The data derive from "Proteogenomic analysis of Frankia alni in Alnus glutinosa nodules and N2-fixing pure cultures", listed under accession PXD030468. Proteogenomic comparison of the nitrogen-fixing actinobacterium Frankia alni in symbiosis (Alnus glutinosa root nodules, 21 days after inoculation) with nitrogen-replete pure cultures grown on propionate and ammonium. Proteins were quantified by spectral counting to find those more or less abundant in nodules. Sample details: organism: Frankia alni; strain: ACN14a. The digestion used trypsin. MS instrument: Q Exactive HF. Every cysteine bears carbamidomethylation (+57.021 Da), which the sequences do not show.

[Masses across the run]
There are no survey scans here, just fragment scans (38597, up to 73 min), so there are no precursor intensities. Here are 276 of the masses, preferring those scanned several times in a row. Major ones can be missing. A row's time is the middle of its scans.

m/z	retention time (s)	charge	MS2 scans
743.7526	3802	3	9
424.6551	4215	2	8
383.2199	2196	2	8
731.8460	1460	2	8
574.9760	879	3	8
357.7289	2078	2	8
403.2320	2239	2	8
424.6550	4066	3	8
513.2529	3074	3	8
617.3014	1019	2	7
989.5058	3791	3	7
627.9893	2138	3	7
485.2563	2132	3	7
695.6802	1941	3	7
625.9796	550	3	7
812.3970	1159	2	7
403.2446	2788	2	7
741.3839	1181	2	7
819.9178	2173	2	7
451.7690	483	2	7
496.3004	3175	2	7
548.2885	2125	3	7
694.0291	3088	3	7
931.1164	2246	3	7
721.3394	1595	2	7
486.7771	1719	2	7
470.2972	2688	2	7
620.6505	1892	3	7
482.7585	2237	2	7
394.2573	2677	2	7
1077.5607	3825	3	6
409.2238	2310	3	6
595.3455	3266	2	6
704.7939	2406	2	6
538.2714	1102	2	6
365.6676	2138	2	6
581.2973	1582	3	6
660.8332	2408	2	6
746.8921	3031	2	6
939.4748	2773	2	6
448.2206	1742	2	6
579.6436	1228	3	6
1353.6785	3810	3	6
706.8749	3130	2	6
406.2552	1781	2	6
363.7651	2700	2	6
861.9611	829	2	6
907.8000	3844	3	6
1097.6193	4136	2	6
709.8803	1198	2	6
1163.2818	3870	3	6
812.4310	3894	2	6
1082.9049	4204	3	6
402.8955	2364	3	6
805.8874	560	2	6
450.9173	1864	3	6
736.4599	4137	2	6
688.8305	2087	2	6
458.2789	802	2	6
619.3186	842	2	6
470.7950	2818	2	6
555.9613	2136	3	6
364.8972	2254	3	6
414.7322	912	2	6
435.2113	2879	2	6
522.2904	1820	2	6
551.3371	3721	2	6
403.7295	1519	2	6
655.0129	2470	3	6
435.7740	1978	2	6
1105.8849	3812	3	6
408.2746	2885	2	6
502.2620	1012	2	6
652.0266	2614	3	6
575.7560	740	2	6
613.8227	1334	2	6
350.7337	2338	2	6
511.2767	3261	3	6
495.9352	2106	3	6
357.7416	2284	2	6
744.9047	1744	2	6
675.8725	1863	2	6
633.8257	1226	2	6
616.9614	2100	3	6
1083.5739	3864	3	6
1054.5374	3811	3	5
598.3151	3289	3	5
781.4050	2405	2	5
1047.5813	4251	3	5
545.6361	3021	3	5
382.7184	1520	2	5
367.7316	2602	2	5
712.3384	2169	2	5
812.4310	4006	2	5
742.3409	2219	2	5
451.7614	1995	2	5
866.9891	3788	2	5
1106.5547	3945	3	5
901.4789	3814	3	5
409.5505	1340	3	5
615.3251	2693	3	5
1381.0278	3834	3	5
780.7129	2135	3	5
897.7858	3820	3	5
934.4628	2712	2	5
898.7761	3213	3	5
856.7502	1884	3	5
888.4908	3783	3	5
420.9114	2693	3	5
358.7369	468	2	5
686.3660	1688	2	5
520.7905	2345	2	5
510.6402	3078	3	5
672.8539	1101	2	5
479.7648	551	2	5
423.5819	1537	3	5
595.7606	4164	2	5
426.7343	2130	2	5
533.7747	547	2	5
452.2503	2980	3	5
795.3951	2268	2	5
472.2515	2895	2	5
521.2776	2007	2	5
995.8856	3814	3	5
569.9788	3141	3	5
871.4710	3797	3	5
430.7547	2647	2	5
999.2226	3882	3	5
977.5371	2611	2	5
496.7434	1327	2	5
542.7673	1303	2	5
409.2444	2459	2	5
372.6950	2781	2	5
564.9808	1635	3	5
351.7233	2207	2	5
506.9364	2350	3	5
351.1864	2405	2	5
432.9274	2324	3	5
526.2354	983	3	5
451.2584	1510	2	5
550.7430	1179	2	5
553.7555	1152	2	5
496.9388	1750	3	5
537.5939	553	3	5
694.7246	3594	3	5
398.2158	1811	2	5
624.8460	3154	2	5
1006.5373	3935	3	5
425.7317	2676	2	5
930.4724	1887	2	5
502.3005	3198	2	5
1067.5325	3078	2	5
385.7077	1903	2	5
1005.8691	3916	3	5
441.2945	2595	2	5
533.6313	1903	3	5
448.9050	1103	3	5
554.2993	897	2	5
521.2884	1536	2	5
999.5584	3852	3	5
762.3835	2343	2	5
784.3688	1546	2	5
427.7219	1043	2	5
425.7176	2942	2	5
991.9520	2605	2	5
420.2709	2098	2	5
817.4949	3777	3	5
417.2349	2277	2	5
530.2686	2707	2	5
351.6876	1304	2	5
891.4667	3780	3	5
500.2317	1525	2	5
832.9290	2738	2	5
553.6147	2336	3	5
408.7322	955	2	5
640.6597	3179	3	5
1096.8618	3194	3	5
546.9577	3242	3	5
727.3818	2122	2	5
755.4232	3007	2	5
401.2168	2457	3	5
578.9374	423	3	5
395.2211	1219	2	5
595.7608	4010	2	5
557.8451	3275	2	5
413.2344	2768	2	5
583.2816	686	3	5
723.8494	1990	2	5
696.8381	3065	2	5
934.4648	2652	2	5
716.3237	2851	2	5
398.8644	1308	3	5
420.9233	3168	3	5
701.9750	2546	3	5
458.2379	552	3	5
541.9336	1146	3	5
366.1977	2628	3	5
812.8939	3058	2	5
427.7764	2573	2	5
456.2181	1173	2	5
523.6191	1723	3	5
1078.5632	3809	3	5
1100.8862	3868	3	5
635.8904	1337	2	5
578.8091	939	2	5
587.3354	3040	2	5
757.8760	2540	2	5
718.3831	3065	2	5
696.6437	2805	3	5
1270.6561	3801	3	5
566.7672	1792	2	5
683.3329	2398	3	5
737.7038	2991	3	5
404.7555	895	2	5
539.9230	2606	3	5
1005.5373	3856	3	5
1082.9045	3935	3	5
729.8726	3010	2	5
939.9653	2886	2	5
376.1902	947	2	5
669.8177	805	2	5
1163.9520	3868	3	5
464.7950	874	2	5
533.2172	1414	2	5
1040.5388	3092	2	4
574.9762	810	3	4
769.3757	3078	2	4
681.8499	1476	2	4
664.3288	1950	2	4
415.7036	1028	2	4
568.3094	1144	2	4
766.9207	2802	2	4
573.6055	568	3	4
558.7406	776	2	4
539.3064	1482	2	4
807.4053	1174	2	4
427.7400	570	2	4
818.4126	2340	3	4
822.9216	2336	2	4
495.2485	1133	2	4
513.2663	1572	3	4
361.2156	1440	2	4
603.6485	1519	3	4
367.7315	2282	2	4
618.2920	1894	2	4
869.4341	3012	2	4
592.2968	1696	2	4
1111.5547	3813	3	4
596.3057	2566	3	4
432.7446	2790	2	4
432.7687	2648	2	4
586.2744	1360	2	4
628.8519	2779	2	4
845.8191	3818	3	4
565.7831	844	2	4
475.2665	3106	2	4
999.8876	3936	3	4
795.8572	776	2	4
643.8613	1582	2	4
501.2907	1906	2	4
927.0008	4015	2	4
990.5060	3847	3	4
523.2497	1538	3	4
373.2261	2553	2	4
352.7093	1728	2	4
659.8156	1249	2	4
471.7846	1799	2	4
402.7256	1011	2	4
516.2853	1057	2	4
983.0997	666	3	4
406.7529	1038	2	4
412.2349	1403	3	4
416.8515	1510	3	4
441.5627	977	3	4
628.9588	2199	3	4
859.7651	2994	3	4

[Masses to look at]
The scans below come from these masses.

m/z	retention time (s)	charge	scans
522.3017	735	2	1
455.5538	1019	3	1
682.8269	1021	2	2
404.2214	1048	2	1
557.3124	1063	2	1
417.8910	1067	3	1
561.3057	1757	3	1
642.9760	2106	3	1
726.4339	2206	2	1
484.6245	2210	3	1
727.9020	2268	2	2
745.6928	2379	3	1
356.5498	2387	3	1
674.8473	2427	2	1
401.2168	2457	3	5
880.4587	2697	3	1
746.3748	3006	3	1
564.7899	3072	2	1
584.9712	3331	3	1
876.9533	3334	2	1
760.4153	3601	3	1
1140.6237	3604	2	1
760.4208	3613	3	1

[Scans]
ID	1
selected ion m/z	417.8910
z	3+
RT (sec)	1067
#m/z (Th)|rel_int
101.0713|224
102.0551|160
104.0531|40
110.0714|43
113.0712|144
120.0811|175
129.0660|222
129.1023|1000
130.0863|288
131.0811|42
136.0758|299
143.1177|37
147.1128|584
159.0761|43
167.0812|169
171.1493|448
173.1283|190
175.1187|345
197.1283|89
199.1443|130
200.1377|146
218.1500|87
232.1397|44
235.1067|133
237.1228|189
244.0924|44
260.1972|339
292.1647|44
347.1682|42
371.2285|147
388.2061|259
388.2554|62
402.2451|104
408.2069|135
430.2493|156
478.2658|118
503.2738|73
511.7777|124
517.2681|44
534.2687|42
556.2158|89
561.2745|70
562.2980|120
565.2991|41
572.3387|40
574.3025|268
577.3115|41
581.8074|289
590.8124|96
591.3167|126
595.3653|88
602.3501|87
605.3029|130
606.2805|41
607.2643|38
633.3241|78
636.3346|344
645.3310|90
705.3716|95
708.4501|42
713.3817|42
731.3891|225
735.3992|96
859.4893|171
Possible sequences: no confident match

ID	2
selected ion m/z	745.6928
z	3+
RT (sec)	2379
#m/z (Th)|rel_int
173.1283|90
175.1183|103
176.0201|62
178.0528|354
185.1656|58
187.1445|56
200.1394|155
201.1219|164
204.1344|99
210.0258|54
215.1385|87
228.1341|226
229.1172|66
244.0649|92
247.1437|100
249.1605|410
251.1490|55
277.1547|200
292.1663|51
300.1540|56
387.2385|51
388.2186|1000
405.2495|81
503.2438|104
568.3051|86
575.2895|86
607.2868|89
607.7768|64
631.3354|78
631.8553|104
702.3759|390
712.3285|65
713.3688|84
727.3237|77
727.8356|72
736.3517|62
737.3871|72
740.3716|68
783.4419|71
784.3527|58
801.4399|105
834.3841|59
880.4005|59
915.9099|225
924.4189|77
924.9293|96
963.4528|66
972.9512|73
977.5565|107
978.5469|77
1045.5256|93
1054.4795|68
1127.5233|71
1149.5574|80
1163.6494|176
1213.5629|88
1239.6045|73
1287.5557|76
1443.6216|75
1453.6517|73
Possible sequences:
* KYIYTIDDDCFVAKDPSGK (confidence 99%)
Interpreted peaks:
204.1344,y2
388.2186,y4
503.2438,y5
631.3354,y6
702.3759,y7
801.4399,y8
727.3237,y13++
834.3841,y15++
915.9099,y16++
292.1663,b2
405.2495,b3
568.3051,b4
1127.5233,b9
1287.5557,b10
924.4189,b15++
972.9512,b16++
783.4419,y8-H2O
963.4528,y17-H2O++
387.2385,b3-H2O
187.1445,internal TI-CO
200.1394,internal AK
201.1219,internal ID-CO
215.1385,internal TI
229.1172,internal ID
247.1437,internal FV
249.1605,internal YI-CO
277.1547,internal YI

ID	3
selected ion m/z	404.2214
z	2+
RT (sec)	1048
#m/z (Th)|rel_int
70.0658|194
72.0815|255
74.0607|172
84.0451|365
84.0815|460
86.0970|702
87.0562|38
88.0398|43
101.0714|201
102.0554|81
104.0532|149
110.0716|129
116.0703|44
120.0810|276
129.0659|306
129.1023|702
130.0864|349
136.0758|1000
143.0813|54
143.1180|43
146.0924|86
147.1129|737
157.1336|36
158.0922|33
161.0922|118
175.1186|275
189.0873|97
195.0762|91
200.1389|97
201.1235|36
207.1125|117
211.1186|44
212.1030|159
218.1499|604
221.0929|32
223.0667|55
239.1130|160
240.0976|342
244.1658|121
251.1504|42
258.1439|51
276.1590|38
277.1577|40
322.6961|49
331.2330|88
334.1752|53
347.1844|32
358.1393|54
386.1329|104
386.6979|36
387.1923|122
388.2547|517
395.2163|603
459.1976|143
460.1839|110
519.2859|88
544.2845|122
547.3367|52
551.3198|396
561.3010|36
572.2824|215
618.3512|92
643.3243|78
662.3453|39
Possible sequences:
* QQYGLAK (confidence 90%)
Interpreted peaks:
147.1129,y1
218.1499,y2
331.2330,y3
388.2547,y4
551.3198,y5
276.1590,y5++
129.1023,y1-H2O
130.0864,y1-NH3
200.1389,y2-H2O
201.1235,y2-NH3
662.3453,y6-NH3
239.1130,b2-H2O
240.0976,b2-NH3
459.1976,b4-H2O
460.1839,b4-NH3
572.2824,b5-H2O
643.3243,b6-H2O
101.0714,a1
395.2163,prec-H2O++
221.0929,internal YG
334.1752,internal YGL
84.0451,Imm-Q-NH3
84.0815,Imm-K-NH3
86.0970,Imm-L/I
136.0758,Imm-Y

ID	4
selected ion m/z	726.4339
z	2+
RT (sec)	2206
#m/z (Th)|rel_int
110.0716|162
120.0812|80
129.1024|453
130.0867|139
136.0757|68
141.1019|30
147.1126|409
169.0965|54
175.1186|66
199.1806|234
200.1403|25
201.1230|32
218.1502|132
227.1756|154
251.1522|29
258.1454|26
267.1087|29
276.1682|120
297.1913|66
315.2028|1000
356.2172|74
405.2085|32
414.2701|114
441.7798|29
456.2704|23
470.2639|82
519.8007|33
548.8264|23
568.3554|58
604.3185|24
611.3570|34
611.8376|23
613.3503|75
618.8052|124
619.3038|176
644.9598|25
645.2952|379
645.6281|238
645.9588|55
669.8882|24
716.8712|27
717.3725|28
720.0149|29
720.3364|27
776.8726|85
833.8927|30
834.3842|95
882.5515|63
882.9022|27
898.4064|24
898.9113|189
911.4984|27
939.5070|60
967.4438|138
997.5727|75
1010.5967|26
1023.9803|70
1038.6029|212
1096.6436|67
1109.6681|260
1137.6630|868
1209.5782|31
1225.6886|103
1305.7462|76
Possible sequences:
* LLEVDNRVVVPAK (confidence 99%)
Interpreted peaks:
147.1126,y1
218.1502,y2
315.2028,y3
414.2701,y4
882.5515,y8
441.7798,y8++
997.5727,y9
1096.6436,y10
548.8264,y10++
1225.6886,y11
613.3503,y11++
669.8882,y12++
227.1756,b2
356.2172,b3
470.2639,b8++
1038.6029,b9
519.8007,b9++
1137.6630,b10
1305.7462,b12
129.1024,y1-H2O
130.0867,y1-NH3
200.1403,y2-H2O
201.1230,y2-NH3
297.1913,y3-H2O
199.1806,a2
1010.5967,a9
1109.6681,a10
141.1019,internal PA-CO
169.0965,internal PA

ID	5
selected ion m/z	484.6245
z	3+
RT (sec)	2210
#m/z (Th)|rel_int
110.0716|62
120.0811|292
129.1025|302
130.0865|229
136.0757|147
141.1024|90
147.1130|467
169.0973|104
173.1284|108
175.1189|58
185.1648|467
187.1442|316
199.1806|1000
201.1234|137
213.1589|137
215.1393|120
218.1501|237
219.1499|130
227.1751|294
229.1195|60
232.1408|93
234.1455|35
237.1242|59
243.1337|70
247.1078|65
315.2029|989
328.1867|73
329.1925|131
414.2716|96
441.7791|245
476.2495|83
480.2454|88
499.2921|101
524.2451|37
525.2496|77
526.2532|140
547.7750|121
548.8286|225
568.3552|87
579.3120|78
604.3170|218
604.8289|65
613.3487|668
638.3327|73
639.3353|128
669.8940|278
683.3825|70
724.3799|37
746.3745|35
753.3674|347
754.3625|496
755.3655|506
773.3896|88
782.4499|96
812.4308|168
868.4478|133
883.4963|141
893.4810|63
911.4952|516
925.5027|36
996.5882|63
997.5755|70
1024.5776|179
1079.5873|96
Same neutral mass as scan 4, at another charge and at about the same time. The peaks in common include scan 4's y2, y3, y4, y8++, y9, y10++, y11++ and y12++.
Possible sequences:
* LLEVDNRVVVPAK (confidence 99%)
Interpreted peaks:
147.1130,y1
218.1501,y2
315.2029,y3
414.2716,y4
441.7791,y8++
997.5755,y9
499.2921,y9++
548.8286,y10++
613.3487,y11++
669.8940,y12++
227.1751,b2
129.1025,y1-H2O
130.0865,y1-NH3
201.1234,y2-NH3
199.1806,a2
141.1024,internal PA-CO
169.0973,internal PA
215.1393,internal LE-CO
229.1195,internal EV
243.1337,internal LE

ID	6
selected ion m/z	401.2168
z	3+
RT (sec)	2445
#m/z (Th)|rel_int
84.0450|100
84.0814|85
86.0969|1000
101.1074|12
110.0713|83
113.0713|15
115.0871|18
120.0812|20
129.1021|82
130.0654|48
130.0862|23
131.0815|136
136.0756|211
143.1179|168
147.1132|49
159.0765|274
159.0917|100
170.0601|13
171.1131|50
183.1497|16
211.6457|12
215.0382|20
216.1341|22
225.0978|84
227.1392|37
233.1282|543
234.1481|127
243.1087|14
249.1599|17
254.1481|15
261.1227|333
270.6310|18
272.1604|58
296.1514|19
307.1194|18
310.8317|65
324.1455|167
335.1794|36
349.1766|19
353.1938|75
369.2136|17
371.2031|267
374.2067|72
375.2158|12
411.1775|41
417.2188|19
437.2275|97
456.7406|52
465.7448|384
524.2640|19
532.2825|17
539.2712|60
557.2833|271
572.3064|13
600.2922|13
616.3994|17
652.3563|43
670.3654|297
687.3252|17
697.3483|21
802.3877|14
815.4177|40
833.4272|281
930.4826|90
Possible sequences:
* TGLPYIWHSK (confidence 65%)
* TGLPYLWHSK (confidence 35%)
These differ only by I and L, which have the same mass.
Interpreted peaks under the best match:
147.1132,y1
234.1481,y2
371.2031,y3
557.2833,y4
670.3654,y5
833.4272,y6
417.2188,y6++
930.4826,y7
465.7448,y7++
310.8317,y7+++
159.0765,b2
272.1604,b3
369.2136,b4
129.1021,y1-H2O
130.0862,y1-NH3
216.1341,y2-H2O
353.1938,y3-H2O
539.2712,y4-H2O
270.6310,y4-NH3++
652.3563,y5-H2O
815.4177,y6-H2O
456.7406,y7-H2O++
254.1481,b3-H2O
131.0815,a2
143.1179,internal GL-CO
171.1131,internal GL
225.0978,internal HS
233.1282,internal PY-CO
261.1227,internal PY
296.1514,internal WH-CO
324.1455,internal WH
374.2067,internal LPY
411.1775,internal WHS
437.2275,internal IWH
524.2640,internal IWHS
600.2922,internal YIWH
697.3483,internal PYIWH
84.0814,Imm-K-NH3
86.0969,Imm-L/I
101.1074,Imm-K
110.0713,Imm-H
136.0756,Imm-Y
159.0917,Imm-W

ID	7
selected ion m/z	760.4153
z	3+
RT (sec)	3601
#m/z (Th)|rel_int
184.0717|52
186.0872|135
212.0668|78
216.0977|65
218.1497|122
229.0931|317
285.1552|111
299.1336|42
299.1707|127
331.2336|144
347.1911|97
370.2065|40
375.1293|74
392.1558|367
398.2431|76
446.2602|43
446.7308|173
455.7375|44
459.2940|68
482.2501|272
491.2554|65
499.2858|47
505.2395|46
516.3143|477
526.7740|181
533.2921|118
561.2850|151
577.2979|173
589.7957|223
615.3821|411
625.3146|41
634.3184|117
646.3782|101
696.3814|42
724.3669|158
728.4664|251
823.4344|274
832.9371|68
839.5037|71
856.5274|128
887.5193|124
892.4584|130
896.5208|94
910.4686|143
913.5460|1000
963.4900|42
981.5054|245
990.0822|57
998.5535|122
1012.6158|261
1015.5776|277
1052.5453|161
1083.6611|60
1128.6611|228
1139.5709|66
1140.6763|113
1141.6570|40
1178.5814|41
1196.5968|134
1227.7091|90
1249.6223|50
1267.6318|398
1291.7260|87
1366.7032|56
Possible sequences:
* KGDYVFISAASGAVGQIVGQLAK (confidence 99%)
Interpreted peaks:
218.1497,y2
331.2336,y3
459.2940,y4
516.3143,y5
615.3821,y6
728.4664,y7
856.5274,y8
913.5460,y9
1012.6158,y10
1083.6611,y11
1140.6763,y12
1227.7091,y13
823.4344,b7
910.4686,b8
455.7375,b8++
981.5054,b9
491.2554,b9++
1052.5453,b10
526.7740,b10++
1139.5709,b11
1196.5968,b12
1267.6318,b13
634.3184,b13++
1366.7032,b14
832.9371,b17++
499.2858,y5-NH3
839.5037,y8-NH3
896.5208,y9-NH3
892.4584,b8-H2O
446.7308,b8-H2O++
963.4900,b9-H2O
482.2501,b9-H2O++
561.2850,b11-H2O++
1178.5814,b12-H2O
589.7957,b12-H2O++
1249.6223,b13-H2O
625.3146,b13-H2O++
186.0872,internal GQ
216.0977,internal ASG
285.1552,internal VGQ
299.1707,internal GQI
370.2065,internal GQLA
398.2431,internal VGQI

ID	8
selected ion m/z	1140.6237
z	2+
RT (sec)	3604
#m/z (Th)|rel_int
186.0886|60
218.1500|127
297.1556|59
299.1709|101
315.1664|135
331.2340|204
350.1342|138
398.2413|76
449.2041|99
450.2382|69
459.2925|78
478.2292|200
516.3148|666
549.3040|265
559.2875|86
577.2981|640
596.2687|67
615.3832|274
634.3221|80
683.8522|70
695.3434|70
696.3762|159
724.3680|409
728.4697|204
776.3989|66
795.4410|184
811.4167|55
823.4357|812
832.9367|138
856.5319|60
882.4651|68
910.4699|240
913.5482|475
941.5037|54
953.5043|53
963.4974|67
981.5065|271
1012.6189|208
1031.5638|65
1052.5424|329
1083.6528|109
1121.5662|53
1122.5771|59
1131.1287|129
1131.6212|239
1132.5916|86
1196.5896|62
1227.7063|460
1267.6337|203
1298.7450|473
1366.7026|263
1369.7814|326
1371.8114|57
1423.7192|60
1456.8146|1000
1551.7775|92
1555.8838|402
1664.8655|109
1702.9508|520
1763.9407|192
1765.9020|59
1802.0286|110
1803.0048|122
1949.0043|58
Possible sequences:
* KGDYVFISAASGAVGQIVGQLAK isolated at M+1 (confidence 99%)
Interpreted peaks:
218.1500,y2
331.2340,y3
459.2925,y4
516.3148,y5
615.3832,y6
728.4697,y7
856.5319,y8
913.5482,y9
1012.6189,y10
1083.6528,y11
1227.7063,y13
1298.7450,y14
1369.7814,y15
1456.8146,y16
823.4357,b7
910.4699,b8
981.5065,b9
1052.5424,b10
1196.5896,b12
1267.6337,b13
634.3221,b13++
1366.7026,b14
683.8522,b14++
1423.7192,b15
1551.7775,b16
776.3989,b16++
1664.8655,b17
832.9367,b17++
1763.9407,b18
882.4651,b18++
1949.0043,b20
963.4974,b9-H2O
1121.5662,b11-H2O
795.4410,a7
953.5043,a9
1131.1287,prec-H2O++
1131.6212,prec-NH3++
186.0886,internal GQ
299.1709,internal GQI
315.1664,internal SGAV
398.2413,internal VGQI
1122.5771,b11-H2O isotope

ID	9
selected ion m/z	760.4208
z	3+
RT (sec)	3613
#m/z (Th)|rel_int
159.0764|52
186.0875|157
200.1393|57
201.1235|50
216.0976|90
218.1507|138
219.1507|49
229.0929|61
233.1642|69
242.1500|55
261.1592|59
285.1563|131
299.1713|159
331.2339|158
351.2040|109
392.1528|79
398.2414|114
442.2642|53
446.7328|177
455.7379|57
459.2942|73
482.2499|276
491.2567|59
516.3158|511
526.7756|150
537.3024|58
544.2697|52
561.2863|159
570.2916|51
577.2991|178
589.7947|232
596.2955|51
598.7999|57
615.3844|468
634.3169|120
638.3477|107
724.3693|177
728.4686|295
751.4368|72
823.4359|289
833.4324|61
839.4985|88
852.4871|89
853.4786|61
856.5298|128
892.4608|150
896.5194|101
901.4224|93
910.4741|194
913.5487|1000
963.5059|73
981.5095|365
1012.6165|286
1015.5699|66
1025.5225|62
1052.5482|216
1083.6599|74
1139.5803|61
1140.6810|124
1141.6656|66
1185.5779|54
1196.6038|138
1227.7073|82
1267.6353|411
The same precursor as scan 7 and at about the same time. The peaks in common include that scan's y6, y7, y8, y9, y10, y11, y12 and y13.
Possible sequences:
* KGDYVFISAASGAVGQIVGQLAK (confidence 99%)
Interpreted peaks:
218.1507,y2
331.2339,y3
459.2942,y4
516.3158,y5
615.3844,y6
728.4686,y7
856.5298,y8
913.5487,y9
1012.6165,y10
1083.6599,y11
1140.6810,y12
1227.7073,y13
823.4359,b7
910.4741,b8
455.7379,b8++
981.5095,b9
491.2567,b9++
1052.5482,b10
526.7756,b10++
1139.5803,b11
570.2916,b11++
1196.6038,b12
598.7999,b12++
1267.6353,b13
634.3169,b13++
200.1393,y2-H2O
201.1235,y2-NH3
442.2642,y4-NH3
839.4985,y8-NH3
896.5194,y9-NH3
892.4608,b8-H2O
446.7328,b8-H2O++
963.5059,b9-H2O
482.2499,b9-H2O++
561.2863,b11-H2O++
589.7947,b12-H2O++
159.0764,internal SA
186.0875,internal GQ
216.0976,internal ASG
233.1642,internal FI-CO
242.1500,internal QI
261.1592,internal FI
285.1563,internal VGQ
299.1713,internal GQI
398.2414,internal VGQI

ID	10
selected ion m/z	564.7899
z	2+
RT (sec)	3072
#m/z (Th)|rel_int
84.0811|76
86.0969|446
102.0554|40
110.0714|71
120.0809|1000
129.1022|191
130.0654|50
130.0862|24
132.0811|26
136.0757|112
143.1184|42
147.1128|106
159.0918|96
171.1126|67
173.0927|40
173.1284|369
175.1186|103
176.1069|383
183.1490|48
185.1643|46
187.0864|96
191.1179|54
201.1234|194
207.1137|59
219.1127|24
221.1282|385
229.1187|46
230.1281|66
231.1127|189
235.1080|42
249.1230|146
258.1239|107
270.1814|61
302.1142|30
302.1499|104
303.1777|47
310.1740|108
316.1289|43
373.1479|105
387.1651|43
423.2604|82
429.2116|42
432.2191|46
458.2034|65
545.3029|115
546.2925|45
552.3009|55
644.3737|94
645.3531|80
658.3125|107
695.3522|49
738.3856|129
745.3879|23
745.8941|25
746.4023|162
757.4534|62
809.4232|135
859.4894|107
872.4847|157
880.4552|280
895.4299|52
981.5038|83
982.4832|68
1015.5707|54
Possible sequences:
* FTAAWELYK (confidence 99%)
Interpreted peaks:
147.1128,y1
310.1740,y2
423.2604,y3
552.3009,y4
738.3856,y5
809.4232,y6
880.4552,y7
981.5038,y8
249.1230,b2
129.1022,y1-H2O
130.0862,y1-NH3
432.2191,y7-NH3++
231.1127,b2-H2O
302.1499,b3-H2O
221.1282,a2
173.0927,internal TA
230.1281,internal AW-CO
258.1239,internal AW
316.1289,internal WE
387.1651,internal AWE
429.2116,internal WEL
458.2034,internal AAWE
84.0811,Imm-K-NH3
86.0969,Imm-L/I
102.0554,Imm-E
120.0809,Imm-F
136.0757,Imm-Y
159.0918,Imm-W

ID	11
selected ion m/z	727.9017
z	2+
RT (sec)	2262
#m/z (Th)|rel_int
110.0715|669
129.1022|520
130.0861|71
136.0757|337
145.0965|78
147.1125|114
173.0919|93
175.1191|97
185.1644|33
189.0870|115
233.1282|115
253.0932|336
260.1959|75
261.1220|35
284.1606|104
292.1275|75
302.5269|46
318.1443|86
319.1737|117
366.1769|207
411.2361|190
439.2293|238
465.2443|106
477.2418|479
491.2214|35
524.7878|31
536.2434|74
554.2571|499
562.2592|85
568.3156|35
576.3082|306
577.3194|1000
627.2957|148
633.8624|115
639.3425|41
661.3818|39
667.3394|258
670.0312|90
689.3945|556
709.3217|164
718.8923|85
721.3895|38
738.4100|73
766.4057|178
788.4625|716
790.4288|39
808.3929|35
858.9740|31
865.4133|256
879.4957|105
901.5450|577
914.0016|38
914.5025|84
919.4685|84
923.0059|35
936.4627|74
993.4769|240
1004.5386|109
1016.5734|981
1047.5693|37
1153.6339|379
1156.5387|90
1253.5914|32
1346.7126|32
Possible sequences:
* STVHEIVLVGGSTR (confidence 99%)
Interpreted peaks:
175.1191,y1
477.2418,y5
576.3082,y6
689.3945,y7
788.4625,y8
901.5450,y9
633.8624,y12++
189.0870,b2
554.2571,b5
667.3394,b6
766.4057,b7
879.4957,b8
536.2434,b5-H2O
639.3425,a6
738.4100,a7
718.8923,prec-H2O++
366.1769,internal VHE
110.0715,Imm-H

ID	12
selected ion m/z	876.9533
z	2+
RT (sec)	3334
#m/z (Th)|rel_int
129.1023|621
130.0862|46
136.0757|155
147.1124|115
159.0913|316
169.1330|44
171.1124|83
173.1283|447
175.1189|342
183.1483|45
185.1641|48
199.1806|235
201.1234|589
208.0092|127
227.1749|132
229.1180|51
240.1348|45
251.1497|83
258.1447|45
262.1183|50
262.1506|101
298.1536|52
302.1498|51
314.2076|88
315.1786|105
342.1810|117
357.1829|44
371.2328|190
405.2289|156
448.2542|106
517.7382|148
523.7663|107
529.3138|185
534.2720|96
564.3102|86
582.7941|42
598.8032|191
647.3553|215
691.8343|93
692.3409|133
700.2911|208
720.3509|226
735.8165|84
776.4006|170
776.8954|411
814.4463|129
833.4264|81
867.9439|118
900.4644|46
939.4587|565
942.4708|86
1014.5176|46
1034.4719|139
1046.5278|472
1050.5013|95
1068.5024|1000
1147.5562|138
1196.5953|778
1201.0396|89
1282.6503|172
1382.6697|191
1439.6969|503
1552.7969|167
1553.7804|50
Possible sequences:
* SLLGWKEYELEVMR (confidence 99%)
Interpreted peaks:
175.1189,y1
405.2289,y3
534.2720,y4
647.3553,y5
776.4006,y6
939.4587,y7
1068.5024,y8
1196.5953,y9
598.8032,y9++
1382.6697,y10
691.8343,y10++
1439.6969,y11
720.3509,y11++
1552.7969,y12
776.8954,y12++
833.4264,y13++
201.1234,b2
314.2076,b3
371.2328,b4
814.4463,b7
1050.5013,y8-H2O
173.1283,a2
867.9439,prec-H2O++
171.1124,internal LG
199.1806,internal LL-CO
227.1749,internal LL
229.1180,internal EV
240.1348,internal KE-H2O
258.1447,internal KE
136.0757,Imm-Y
159.0913,Imm-W
692.3409,y10++ isotope

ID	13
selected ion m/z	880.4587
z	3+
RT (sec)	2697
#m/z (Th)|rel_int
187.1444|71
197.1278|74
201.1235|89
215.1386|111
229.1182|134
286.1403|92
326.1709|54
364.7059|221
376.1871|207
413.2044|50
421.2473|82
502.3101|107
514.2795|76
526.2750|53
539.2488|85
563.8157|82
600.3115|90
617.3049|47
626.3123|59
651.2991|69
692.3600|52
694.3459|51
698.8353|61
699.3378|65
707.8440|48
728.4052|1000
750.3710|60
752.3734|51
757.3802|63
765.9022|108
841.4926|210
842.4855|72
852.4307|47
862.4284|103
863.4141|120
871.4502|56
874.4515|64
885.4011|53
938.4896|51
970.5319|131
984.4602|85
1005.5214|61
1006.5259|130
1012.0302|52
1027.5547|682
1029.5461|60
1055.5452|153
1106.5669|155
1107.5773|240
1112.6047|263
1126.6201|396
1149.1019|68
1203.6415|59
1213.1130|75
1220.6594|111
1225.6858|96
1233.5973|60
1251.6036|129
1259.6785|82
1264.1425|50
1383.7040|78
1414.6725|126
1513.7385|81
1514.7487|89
Possible sequences: none found

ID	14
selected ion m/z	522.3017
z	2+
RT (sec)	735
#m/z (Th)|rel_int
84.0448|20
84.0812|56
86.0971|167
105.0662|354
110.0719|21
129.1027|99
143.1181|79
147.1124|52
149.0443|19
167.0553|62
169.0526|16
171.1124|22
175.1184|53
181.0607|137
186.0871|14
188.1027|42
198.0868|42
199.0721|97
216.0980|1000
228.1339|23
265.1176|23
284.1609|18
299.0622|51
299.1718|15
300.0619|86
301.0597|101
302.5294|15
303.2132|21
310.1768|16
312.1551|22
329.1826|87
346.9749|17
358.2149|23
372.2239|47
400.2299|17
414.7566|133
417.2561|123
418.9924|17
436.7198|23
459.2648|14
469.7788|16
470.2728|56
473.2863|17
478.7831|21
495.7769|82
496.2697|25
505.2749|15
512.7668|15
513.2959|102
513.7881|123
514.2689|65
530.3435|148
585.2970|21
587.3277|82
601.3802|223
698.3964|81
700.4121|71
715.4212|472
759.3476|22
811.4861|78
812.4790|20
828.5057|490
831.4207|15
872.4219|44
Possible sequences:
* SQLNAINRK (confidence 99%)
Interpreted peaks:
147.1124,y1
303.2132,y2
417.2561,y3
530.3435,y4
601.3802,y5
715.4212,y6
358.2149,y6++
828.5057,y7
414.7566,y7++
478.7831,y8++
216.0980,b2
329.1826,b3
514.2689,b5
129.1027,y1-H2O
400.2299,y3-NH3
698.3964,y6-NH3
811.4861,y7-NH3
470.2728,y8-NH3++
198.0868,b2-H2O
199.0721,b2-NH3
312.1551,b3-NH3
188.1027,a2
513.2959,prec-H2O++
513.7881,prec-NH3++
186.0871,internal NA
228.1339,internal LN
299.1718,internal LNA
84.0448,Imm-Q-NH3
84.0812,Imm-K-NH3
86.0971,Imm-L/I

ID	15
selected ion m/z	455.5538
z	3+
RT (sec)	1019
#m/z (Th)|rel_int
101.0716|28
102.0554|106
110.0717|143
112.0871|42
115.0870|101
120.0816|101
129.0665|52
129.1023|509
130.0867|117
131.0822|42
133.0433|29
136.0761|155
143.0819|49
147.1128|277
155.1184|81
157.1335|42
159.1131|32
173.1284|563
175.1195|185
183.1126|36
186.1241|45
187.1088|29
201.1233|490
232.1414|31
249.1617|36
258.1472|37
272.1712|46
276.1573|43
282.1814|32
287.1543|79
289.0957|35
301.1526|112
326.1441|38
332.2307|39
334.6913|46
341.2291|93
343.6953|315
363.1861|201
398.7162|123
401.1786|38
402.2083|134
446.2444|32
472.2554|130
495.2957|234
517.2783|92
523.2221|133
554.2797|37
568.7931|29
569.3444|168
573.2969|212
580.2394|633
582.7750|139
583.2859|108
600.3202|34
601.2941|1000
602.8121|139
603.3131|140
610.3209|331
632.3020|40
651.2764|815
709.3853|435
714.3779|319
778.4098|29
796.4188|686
Possible sequences:
* TVRDELAGCSEK (confidence 50%)
* TVRDEIAGCSEK (confidence 50%)
These differ only by I and L, which have the same mass.
Interpreted peaks under the best match:
147.1128,y1
276.1573,y2
363.1861,y3
523.2221,y4
580.2394,y5
651.2764,y6
326.1441,y6++
582.7750,y10++
632.3020,y11++
201.1233,b2
472.2554,b4
601.2941,b5
301.1526,b5++
714.3779,b6
129.1023,y1-H2O
130.0867,y1-NH3
258.1472,y2-H2O
183.1126,b2-H2O
583.2859,b5-H2O
173.1284,a2
573.2969,a5
101.0716,internal AG-CO
129.0665,internal AG
289.0957,internal AGC
401.1786,internal RDE
102.0554,Imm-E
112.0871,Imm-R-NH3
133.0433,Imm-C(cam)

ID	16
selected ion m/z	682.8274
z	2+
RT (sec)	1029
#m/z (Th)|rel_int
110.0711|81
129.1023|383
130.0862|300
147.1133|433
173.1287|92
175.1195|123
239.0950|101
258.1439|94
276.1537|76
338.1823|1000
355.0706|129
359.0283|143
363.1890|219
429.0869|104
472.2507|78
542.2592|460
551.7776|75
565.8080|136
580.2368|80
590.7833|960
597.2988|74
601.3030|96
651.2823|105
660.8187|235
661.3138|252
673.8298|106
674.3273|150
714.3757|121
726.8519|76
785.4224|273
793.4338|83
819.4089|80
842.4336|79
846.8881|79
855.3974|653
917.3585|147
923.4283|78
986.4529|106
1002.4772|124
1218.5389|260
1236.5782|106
Possible sequences:
* TVRDELAGCSEK (confidence 50%)
* TVRDEIAGCSEK (confidence 50%)
These differ only by I and L, which have the same mass.
Interpreted peaks under the best match:
147.1133,y1
276.1537,y2
363.1890,y3
580.2368,y5
651.2823,y6
472.2507,b4
601.3030,b5
714.3757,b6
785.4224,b7
842.4336,b8
1002.4772,b9
1218.5389,b11
129.1023,y1-H2O
130.0862,y1-NH3
258.1439,y2-H2O
173.1287,a2
673.8298,prec-H2O++
674.3273,prec-NH3++

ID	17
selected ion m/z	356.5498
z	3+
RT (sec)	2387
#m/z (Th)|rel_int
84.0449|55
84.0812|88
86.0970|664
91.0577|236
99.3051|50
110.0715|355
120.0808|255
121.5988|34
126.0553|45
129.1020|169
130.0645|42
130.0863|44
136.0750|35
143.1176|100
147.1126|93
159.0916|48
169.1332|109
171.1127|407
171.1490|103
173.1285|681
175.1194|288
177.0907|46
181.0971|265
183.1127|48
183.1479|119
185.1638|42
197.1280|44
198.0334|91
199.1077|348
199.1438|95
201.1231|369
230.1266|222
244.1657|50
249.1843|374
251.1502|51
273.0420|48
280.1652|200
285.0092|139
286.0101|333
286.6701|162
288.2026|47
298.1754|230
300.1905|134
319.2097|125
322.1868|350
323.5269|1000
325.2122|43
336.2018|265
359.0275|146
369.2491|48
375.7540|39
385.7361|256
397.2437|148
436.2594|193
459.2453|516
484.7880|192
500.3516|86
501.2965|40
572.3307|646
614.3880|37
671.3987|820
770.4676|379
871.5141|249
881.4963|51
Possible sequences:
* VPTVVLHFR (confidence 99%)
Interpreted peaks:
175.1194,y1
322.1868,y2
459.2453,y3
230.1266,y3++
572.3307,y4
286.6701,y4++
671.3987,y5
336.2018,y5++
770.4676,y6
385.7361,y6++
871.5141,y7
436.2594,y7++
484.7880,y8++
323.5269,y8+++
197.1280,b2
298.1754,b3
397.2437,b4
280.1652,b3-H2O
169.1332,a2
369.2491,a4
171.1127,internal PT-CO
171.1490,internal VV-CO
173.1285,internal TV-CO
181.0971,internal PT-H2O
183.1127,internal TV-H2O
199.1077,internal PT
199.1438,internal VV
201.1231,internal TV
251.1502,internal LH
300.1905,internal TVV
86.0970,Imm-L/I
110.0715,Imm-H
120.0808,Imm-F

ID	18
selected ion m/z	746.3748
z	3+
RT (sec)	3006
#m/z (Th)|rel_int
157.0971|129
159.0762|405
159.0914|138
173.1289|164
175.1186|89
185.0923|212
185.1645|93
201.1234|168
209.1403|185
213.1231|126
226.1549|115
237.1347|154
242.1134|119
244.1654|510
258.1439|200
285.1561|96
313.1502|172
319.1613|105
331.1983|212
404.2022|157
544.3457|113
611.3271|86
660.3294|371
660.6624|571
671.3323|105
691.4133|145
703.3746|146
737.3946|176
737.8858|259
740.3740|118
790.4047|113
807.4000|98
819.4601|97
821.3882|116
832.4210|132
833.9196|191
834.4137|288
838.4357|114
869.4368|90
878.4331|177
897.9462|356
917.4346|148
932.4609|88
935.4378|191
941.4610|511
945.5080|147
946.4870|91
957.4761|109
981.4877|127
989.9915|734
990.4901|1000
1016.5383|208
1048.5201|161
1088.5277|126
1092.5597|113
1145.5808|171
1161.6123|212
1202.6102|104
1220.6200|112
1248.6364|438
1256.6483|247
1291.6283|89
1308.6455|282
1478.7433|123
Possible sequences:
* SAVPSGASTGIYEALELRDGDK isolated at M+1 (confidence 99%)
Interpreted peaks:
319.1613,y3
703.3746,y6
832.4210,y7
945.5080,y8
1016.5383,y9
1145.5808,y10
1308.6455,y11
1478.7433,y13
790.4047,y14++
833.9196,y15++
869.4368,y16++
897.9462,y17++
941.4610,y18++
989.9915,y19++
660.3294,y19+++
159.0762,b2
258.1439,b3
1291.6283,b14
932.4609,y18-H2O++
981.4877,y19-NH3++
740.3740,prec-NH3+++
242.1134,internal PSG
313.1502,internal PSGA
660.6624,y19+++ isotope
834.4137,y15++ isotope
990.4901,y19++ isotope

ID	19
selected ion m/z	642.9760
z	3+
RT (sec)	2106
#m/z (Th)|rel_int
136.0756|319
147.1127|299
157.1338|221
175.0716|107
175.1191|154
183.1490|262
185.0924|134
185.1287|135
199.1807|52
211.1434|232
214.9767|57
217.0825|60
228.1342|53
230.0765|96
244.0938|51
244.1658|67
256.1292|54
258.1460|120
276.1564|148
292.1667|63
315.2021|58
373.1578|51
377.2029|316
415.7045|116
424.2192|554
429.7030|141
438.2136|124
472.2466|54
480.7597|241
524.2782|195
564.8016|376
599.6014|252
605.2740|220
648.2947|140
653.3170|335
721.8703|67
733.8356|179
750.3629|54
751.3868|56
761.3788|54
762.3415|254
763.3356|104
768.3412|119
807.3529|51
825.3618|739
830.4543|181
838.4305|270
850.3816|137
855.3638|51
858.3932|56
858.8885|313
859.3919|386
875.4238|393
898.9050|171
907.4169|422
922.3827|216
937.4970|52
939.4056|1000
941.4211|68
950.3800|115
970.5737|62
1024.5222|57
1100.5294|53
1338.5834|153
Possible sequences: unidentified

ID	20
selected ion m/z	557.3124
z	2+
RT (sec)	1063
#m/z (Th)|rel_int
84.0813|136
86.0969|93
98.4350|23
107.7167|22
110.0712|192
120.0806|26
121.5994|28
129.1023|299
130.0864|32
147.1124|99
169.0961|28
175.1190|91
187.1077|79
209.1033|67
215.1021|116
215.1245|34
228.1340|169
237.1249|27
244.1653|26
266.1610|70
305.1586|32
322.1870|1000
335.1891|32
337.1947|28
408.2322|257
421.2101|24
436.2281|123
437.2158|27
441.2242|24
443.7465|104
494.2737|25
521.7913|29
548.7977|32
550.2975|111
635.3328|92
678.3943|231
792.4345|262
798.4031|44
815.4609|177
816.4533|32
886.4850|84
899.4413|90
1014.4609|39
Possible sequences:
* AGVAHKIDFR (confidence 99%)
Interpreted peaks:
175.1190,y1
322.1870,y2
437.2158,y3
550.2975,y4
678.3943,y5
815.4609,y6
408.2322,y6++
886.4850,y7
443.7465,y7++
521.7913,y9++
228.1340,b3
436.2281,b5
792.4345,b8
305.1586,y2-NH3
548.7977,prec-NH3++
209.1033,internal AH
266.1610,internal HK
494.2737,internal HKID
84.0813,Imm-K-NH3
86.0969,Imm-L/I
110.0712,Imm-H
120.0806,Imm-F
Looks chimeric with: VDTYSNVSTK (2+), giving y1 147.1124, b2 215.1021, y3 335.1891, y6 635.3328, y7 798.4031, y8 899.4413

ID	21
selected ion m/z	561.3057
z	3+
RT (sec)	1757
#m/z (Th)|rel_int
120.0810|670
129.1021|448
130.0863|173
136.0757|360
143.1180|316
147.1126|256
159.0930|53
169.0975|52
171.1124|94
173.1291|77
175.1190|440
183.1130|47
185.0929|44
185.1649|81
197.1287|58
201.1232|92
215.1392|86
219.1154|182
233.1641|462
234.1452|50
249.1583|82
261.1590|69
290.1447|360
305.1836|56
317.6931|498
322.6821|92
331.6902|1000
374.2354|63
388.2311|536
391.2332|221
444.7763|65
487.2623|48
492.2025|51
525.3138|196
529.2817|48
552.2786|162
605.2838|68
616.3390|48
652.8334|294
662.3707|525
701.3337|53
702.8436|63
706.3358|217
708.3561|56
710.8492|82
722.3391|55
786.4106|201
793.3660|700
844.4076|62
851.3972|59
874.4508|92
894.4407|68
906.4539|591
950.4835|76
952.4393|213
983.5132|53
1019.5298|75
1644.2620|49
Possible sequences:
* VRAPTHIISTISDDR isolated at M+1 (confidence 99%)
Interpreted peaks:
175.1190,y1
290.1447,y2
492.2025,y4
605.2838,y5
706.3358,y6
793.3660,y7
906.4539,y8
1019.5298,y9
525.3138,b5
662.3707,b6
331.6902,b6++
388.2311,b7++
444.7763,b8++
120.0810,b2-NH3++
322.6821,b6-H2O++
169.0975,internal AP
173.1291,internal IS-CO
183.1130,internal IS-H2O
197.1287,internal TI-H2O
201.1232,internal IS
215.1392,internal TI

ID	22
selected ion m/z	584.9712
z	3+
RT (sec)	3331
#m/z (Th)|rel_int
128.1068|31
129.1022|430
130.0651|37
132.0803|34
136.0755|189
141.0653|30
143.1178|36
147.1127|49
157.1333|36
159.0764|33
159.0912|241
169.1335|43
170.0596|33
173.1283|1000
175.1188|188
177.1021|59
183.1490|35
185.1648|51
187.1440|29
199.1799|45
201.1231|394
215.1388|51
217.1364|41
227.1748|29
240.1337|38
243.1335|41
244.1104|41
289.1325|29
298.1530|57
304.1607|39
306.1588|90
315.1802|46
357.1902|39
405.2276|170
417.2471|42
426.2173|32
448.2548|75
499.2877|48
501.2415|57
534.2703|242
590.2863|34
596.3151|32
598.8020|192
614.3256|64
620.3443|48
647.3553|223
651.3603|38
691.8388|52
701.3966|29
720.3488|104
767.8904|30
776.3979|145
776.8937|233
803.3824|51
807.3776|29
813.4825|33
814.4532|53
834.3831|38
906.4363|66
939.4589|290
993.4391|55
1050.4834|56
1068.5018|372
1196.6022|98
The same neutral mass as scan 12, in a different charge state and at about the same time. Recurring here: scan 12's y6, y7, y8, y9, y9++, y10++, y11++ and y12++.
Possible sequences:
* SLLGWKEYELEVMR (confidence 99%)
Interpreted peaks:
175.1188,y1
306.1588,y2
405.2276,y3
534.2703,y4
647.3553,y5
776.3979,y6
939.4589,y7
1068.5018,y8
1196.6022,y9
598.8020,y9++
691.8388,y10++
720.3488,y11++
776.8937,y12++
201.1231,b2
289.1325,y2-NH3
1050.4834,y8-H2O
590.2863,y9-NH3++
767.8904,y12-H2O++
173.1283,a2
199.1799,internal LL-CO
215.1388,internal EL-CO
227.1748,internal LL
243.1335,internal EL
315.1802,internal WK
357.1902,internal LGW
501.2415,internal GWKE
136.0755,Imm-Y
159.0912,Imm-W

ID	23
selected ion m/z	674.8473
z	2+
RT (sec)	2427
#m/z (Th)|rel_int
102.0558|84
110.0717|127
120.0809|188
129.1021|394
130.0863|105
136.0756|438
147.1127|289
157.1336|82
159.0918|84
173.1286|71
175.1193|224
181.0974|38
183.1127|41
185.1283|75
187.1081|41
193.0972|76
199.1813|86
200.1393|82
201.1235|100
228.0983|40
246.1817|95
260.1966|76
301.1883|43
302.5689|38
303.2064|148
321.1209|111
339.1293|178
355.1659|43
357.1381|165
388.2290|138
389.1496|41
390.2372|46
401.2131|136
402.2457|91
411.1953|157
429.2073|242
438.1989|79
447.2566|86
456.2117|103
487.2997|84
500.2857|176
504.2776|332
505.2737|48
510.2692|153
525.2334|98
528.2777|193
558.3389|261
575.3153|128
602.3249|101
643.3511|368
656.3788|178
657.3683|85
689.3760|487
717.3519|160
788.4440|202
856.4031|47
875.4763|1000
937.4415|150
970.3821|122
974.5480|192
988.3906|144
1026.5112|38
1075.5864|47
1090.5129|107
Possible sequences:
* EGSTVSVMGVVQR (confidence 99%)
Interpreted peaks:
175.1193,y1
402.2457,y3
558.3389,y5
689.3760,y6
788.4440,y7
875.4763,y8
974.5480,y9
1075.5864,y10
357.1381,b4-H2O
456.2117,b5-H2O
102.0558,a1

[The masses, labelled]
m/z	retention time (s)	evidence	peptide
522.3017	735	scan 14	SQLNAINRK
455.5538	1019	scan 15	TVRDELAGCSEK (I or L uncertain)
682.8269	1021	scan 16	TVRDELAGCSEK (I or L uncertain)
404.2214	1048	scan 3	QQYGLAK
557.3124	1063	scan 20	AGVAHKIDFR
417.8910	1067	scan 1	not assigned
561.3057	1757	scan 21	VRAPTHIISTISDDR isolated at M+1
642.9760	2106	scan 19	not assigned
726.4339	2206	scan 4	LLEVDNRVVVPAK
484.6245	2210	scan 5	LLEVDNRVVVPAK
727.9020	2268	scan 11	STVHEIVLVGGSTR
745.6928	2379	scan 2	KYIYTIDDDCFVAKDPSGK
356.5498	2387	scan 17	VPTVVLHFR
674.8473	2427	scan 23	EGSTVSVMGVVQR
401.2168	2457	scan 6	TGLPYIWHSK (I or L uncertain)
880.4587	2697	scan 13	not assigned
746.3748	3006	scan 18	SAVPSGASTGIYEALELRDGDK isolated at M+1
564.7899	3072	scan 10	FTAAWELYK
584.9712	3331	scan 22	SLLGWKEYELEVMR
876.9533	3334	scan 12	SLLGWKEYELEVMR
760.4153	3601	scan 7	KGDYVFISAASGAVGQIVGQLAK
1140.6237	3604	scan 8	KGDYVFISAASGAVGQIVGQLAK isolated at M+1
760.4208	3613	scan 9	KGDYVFISAASGAVGQIVGQLAK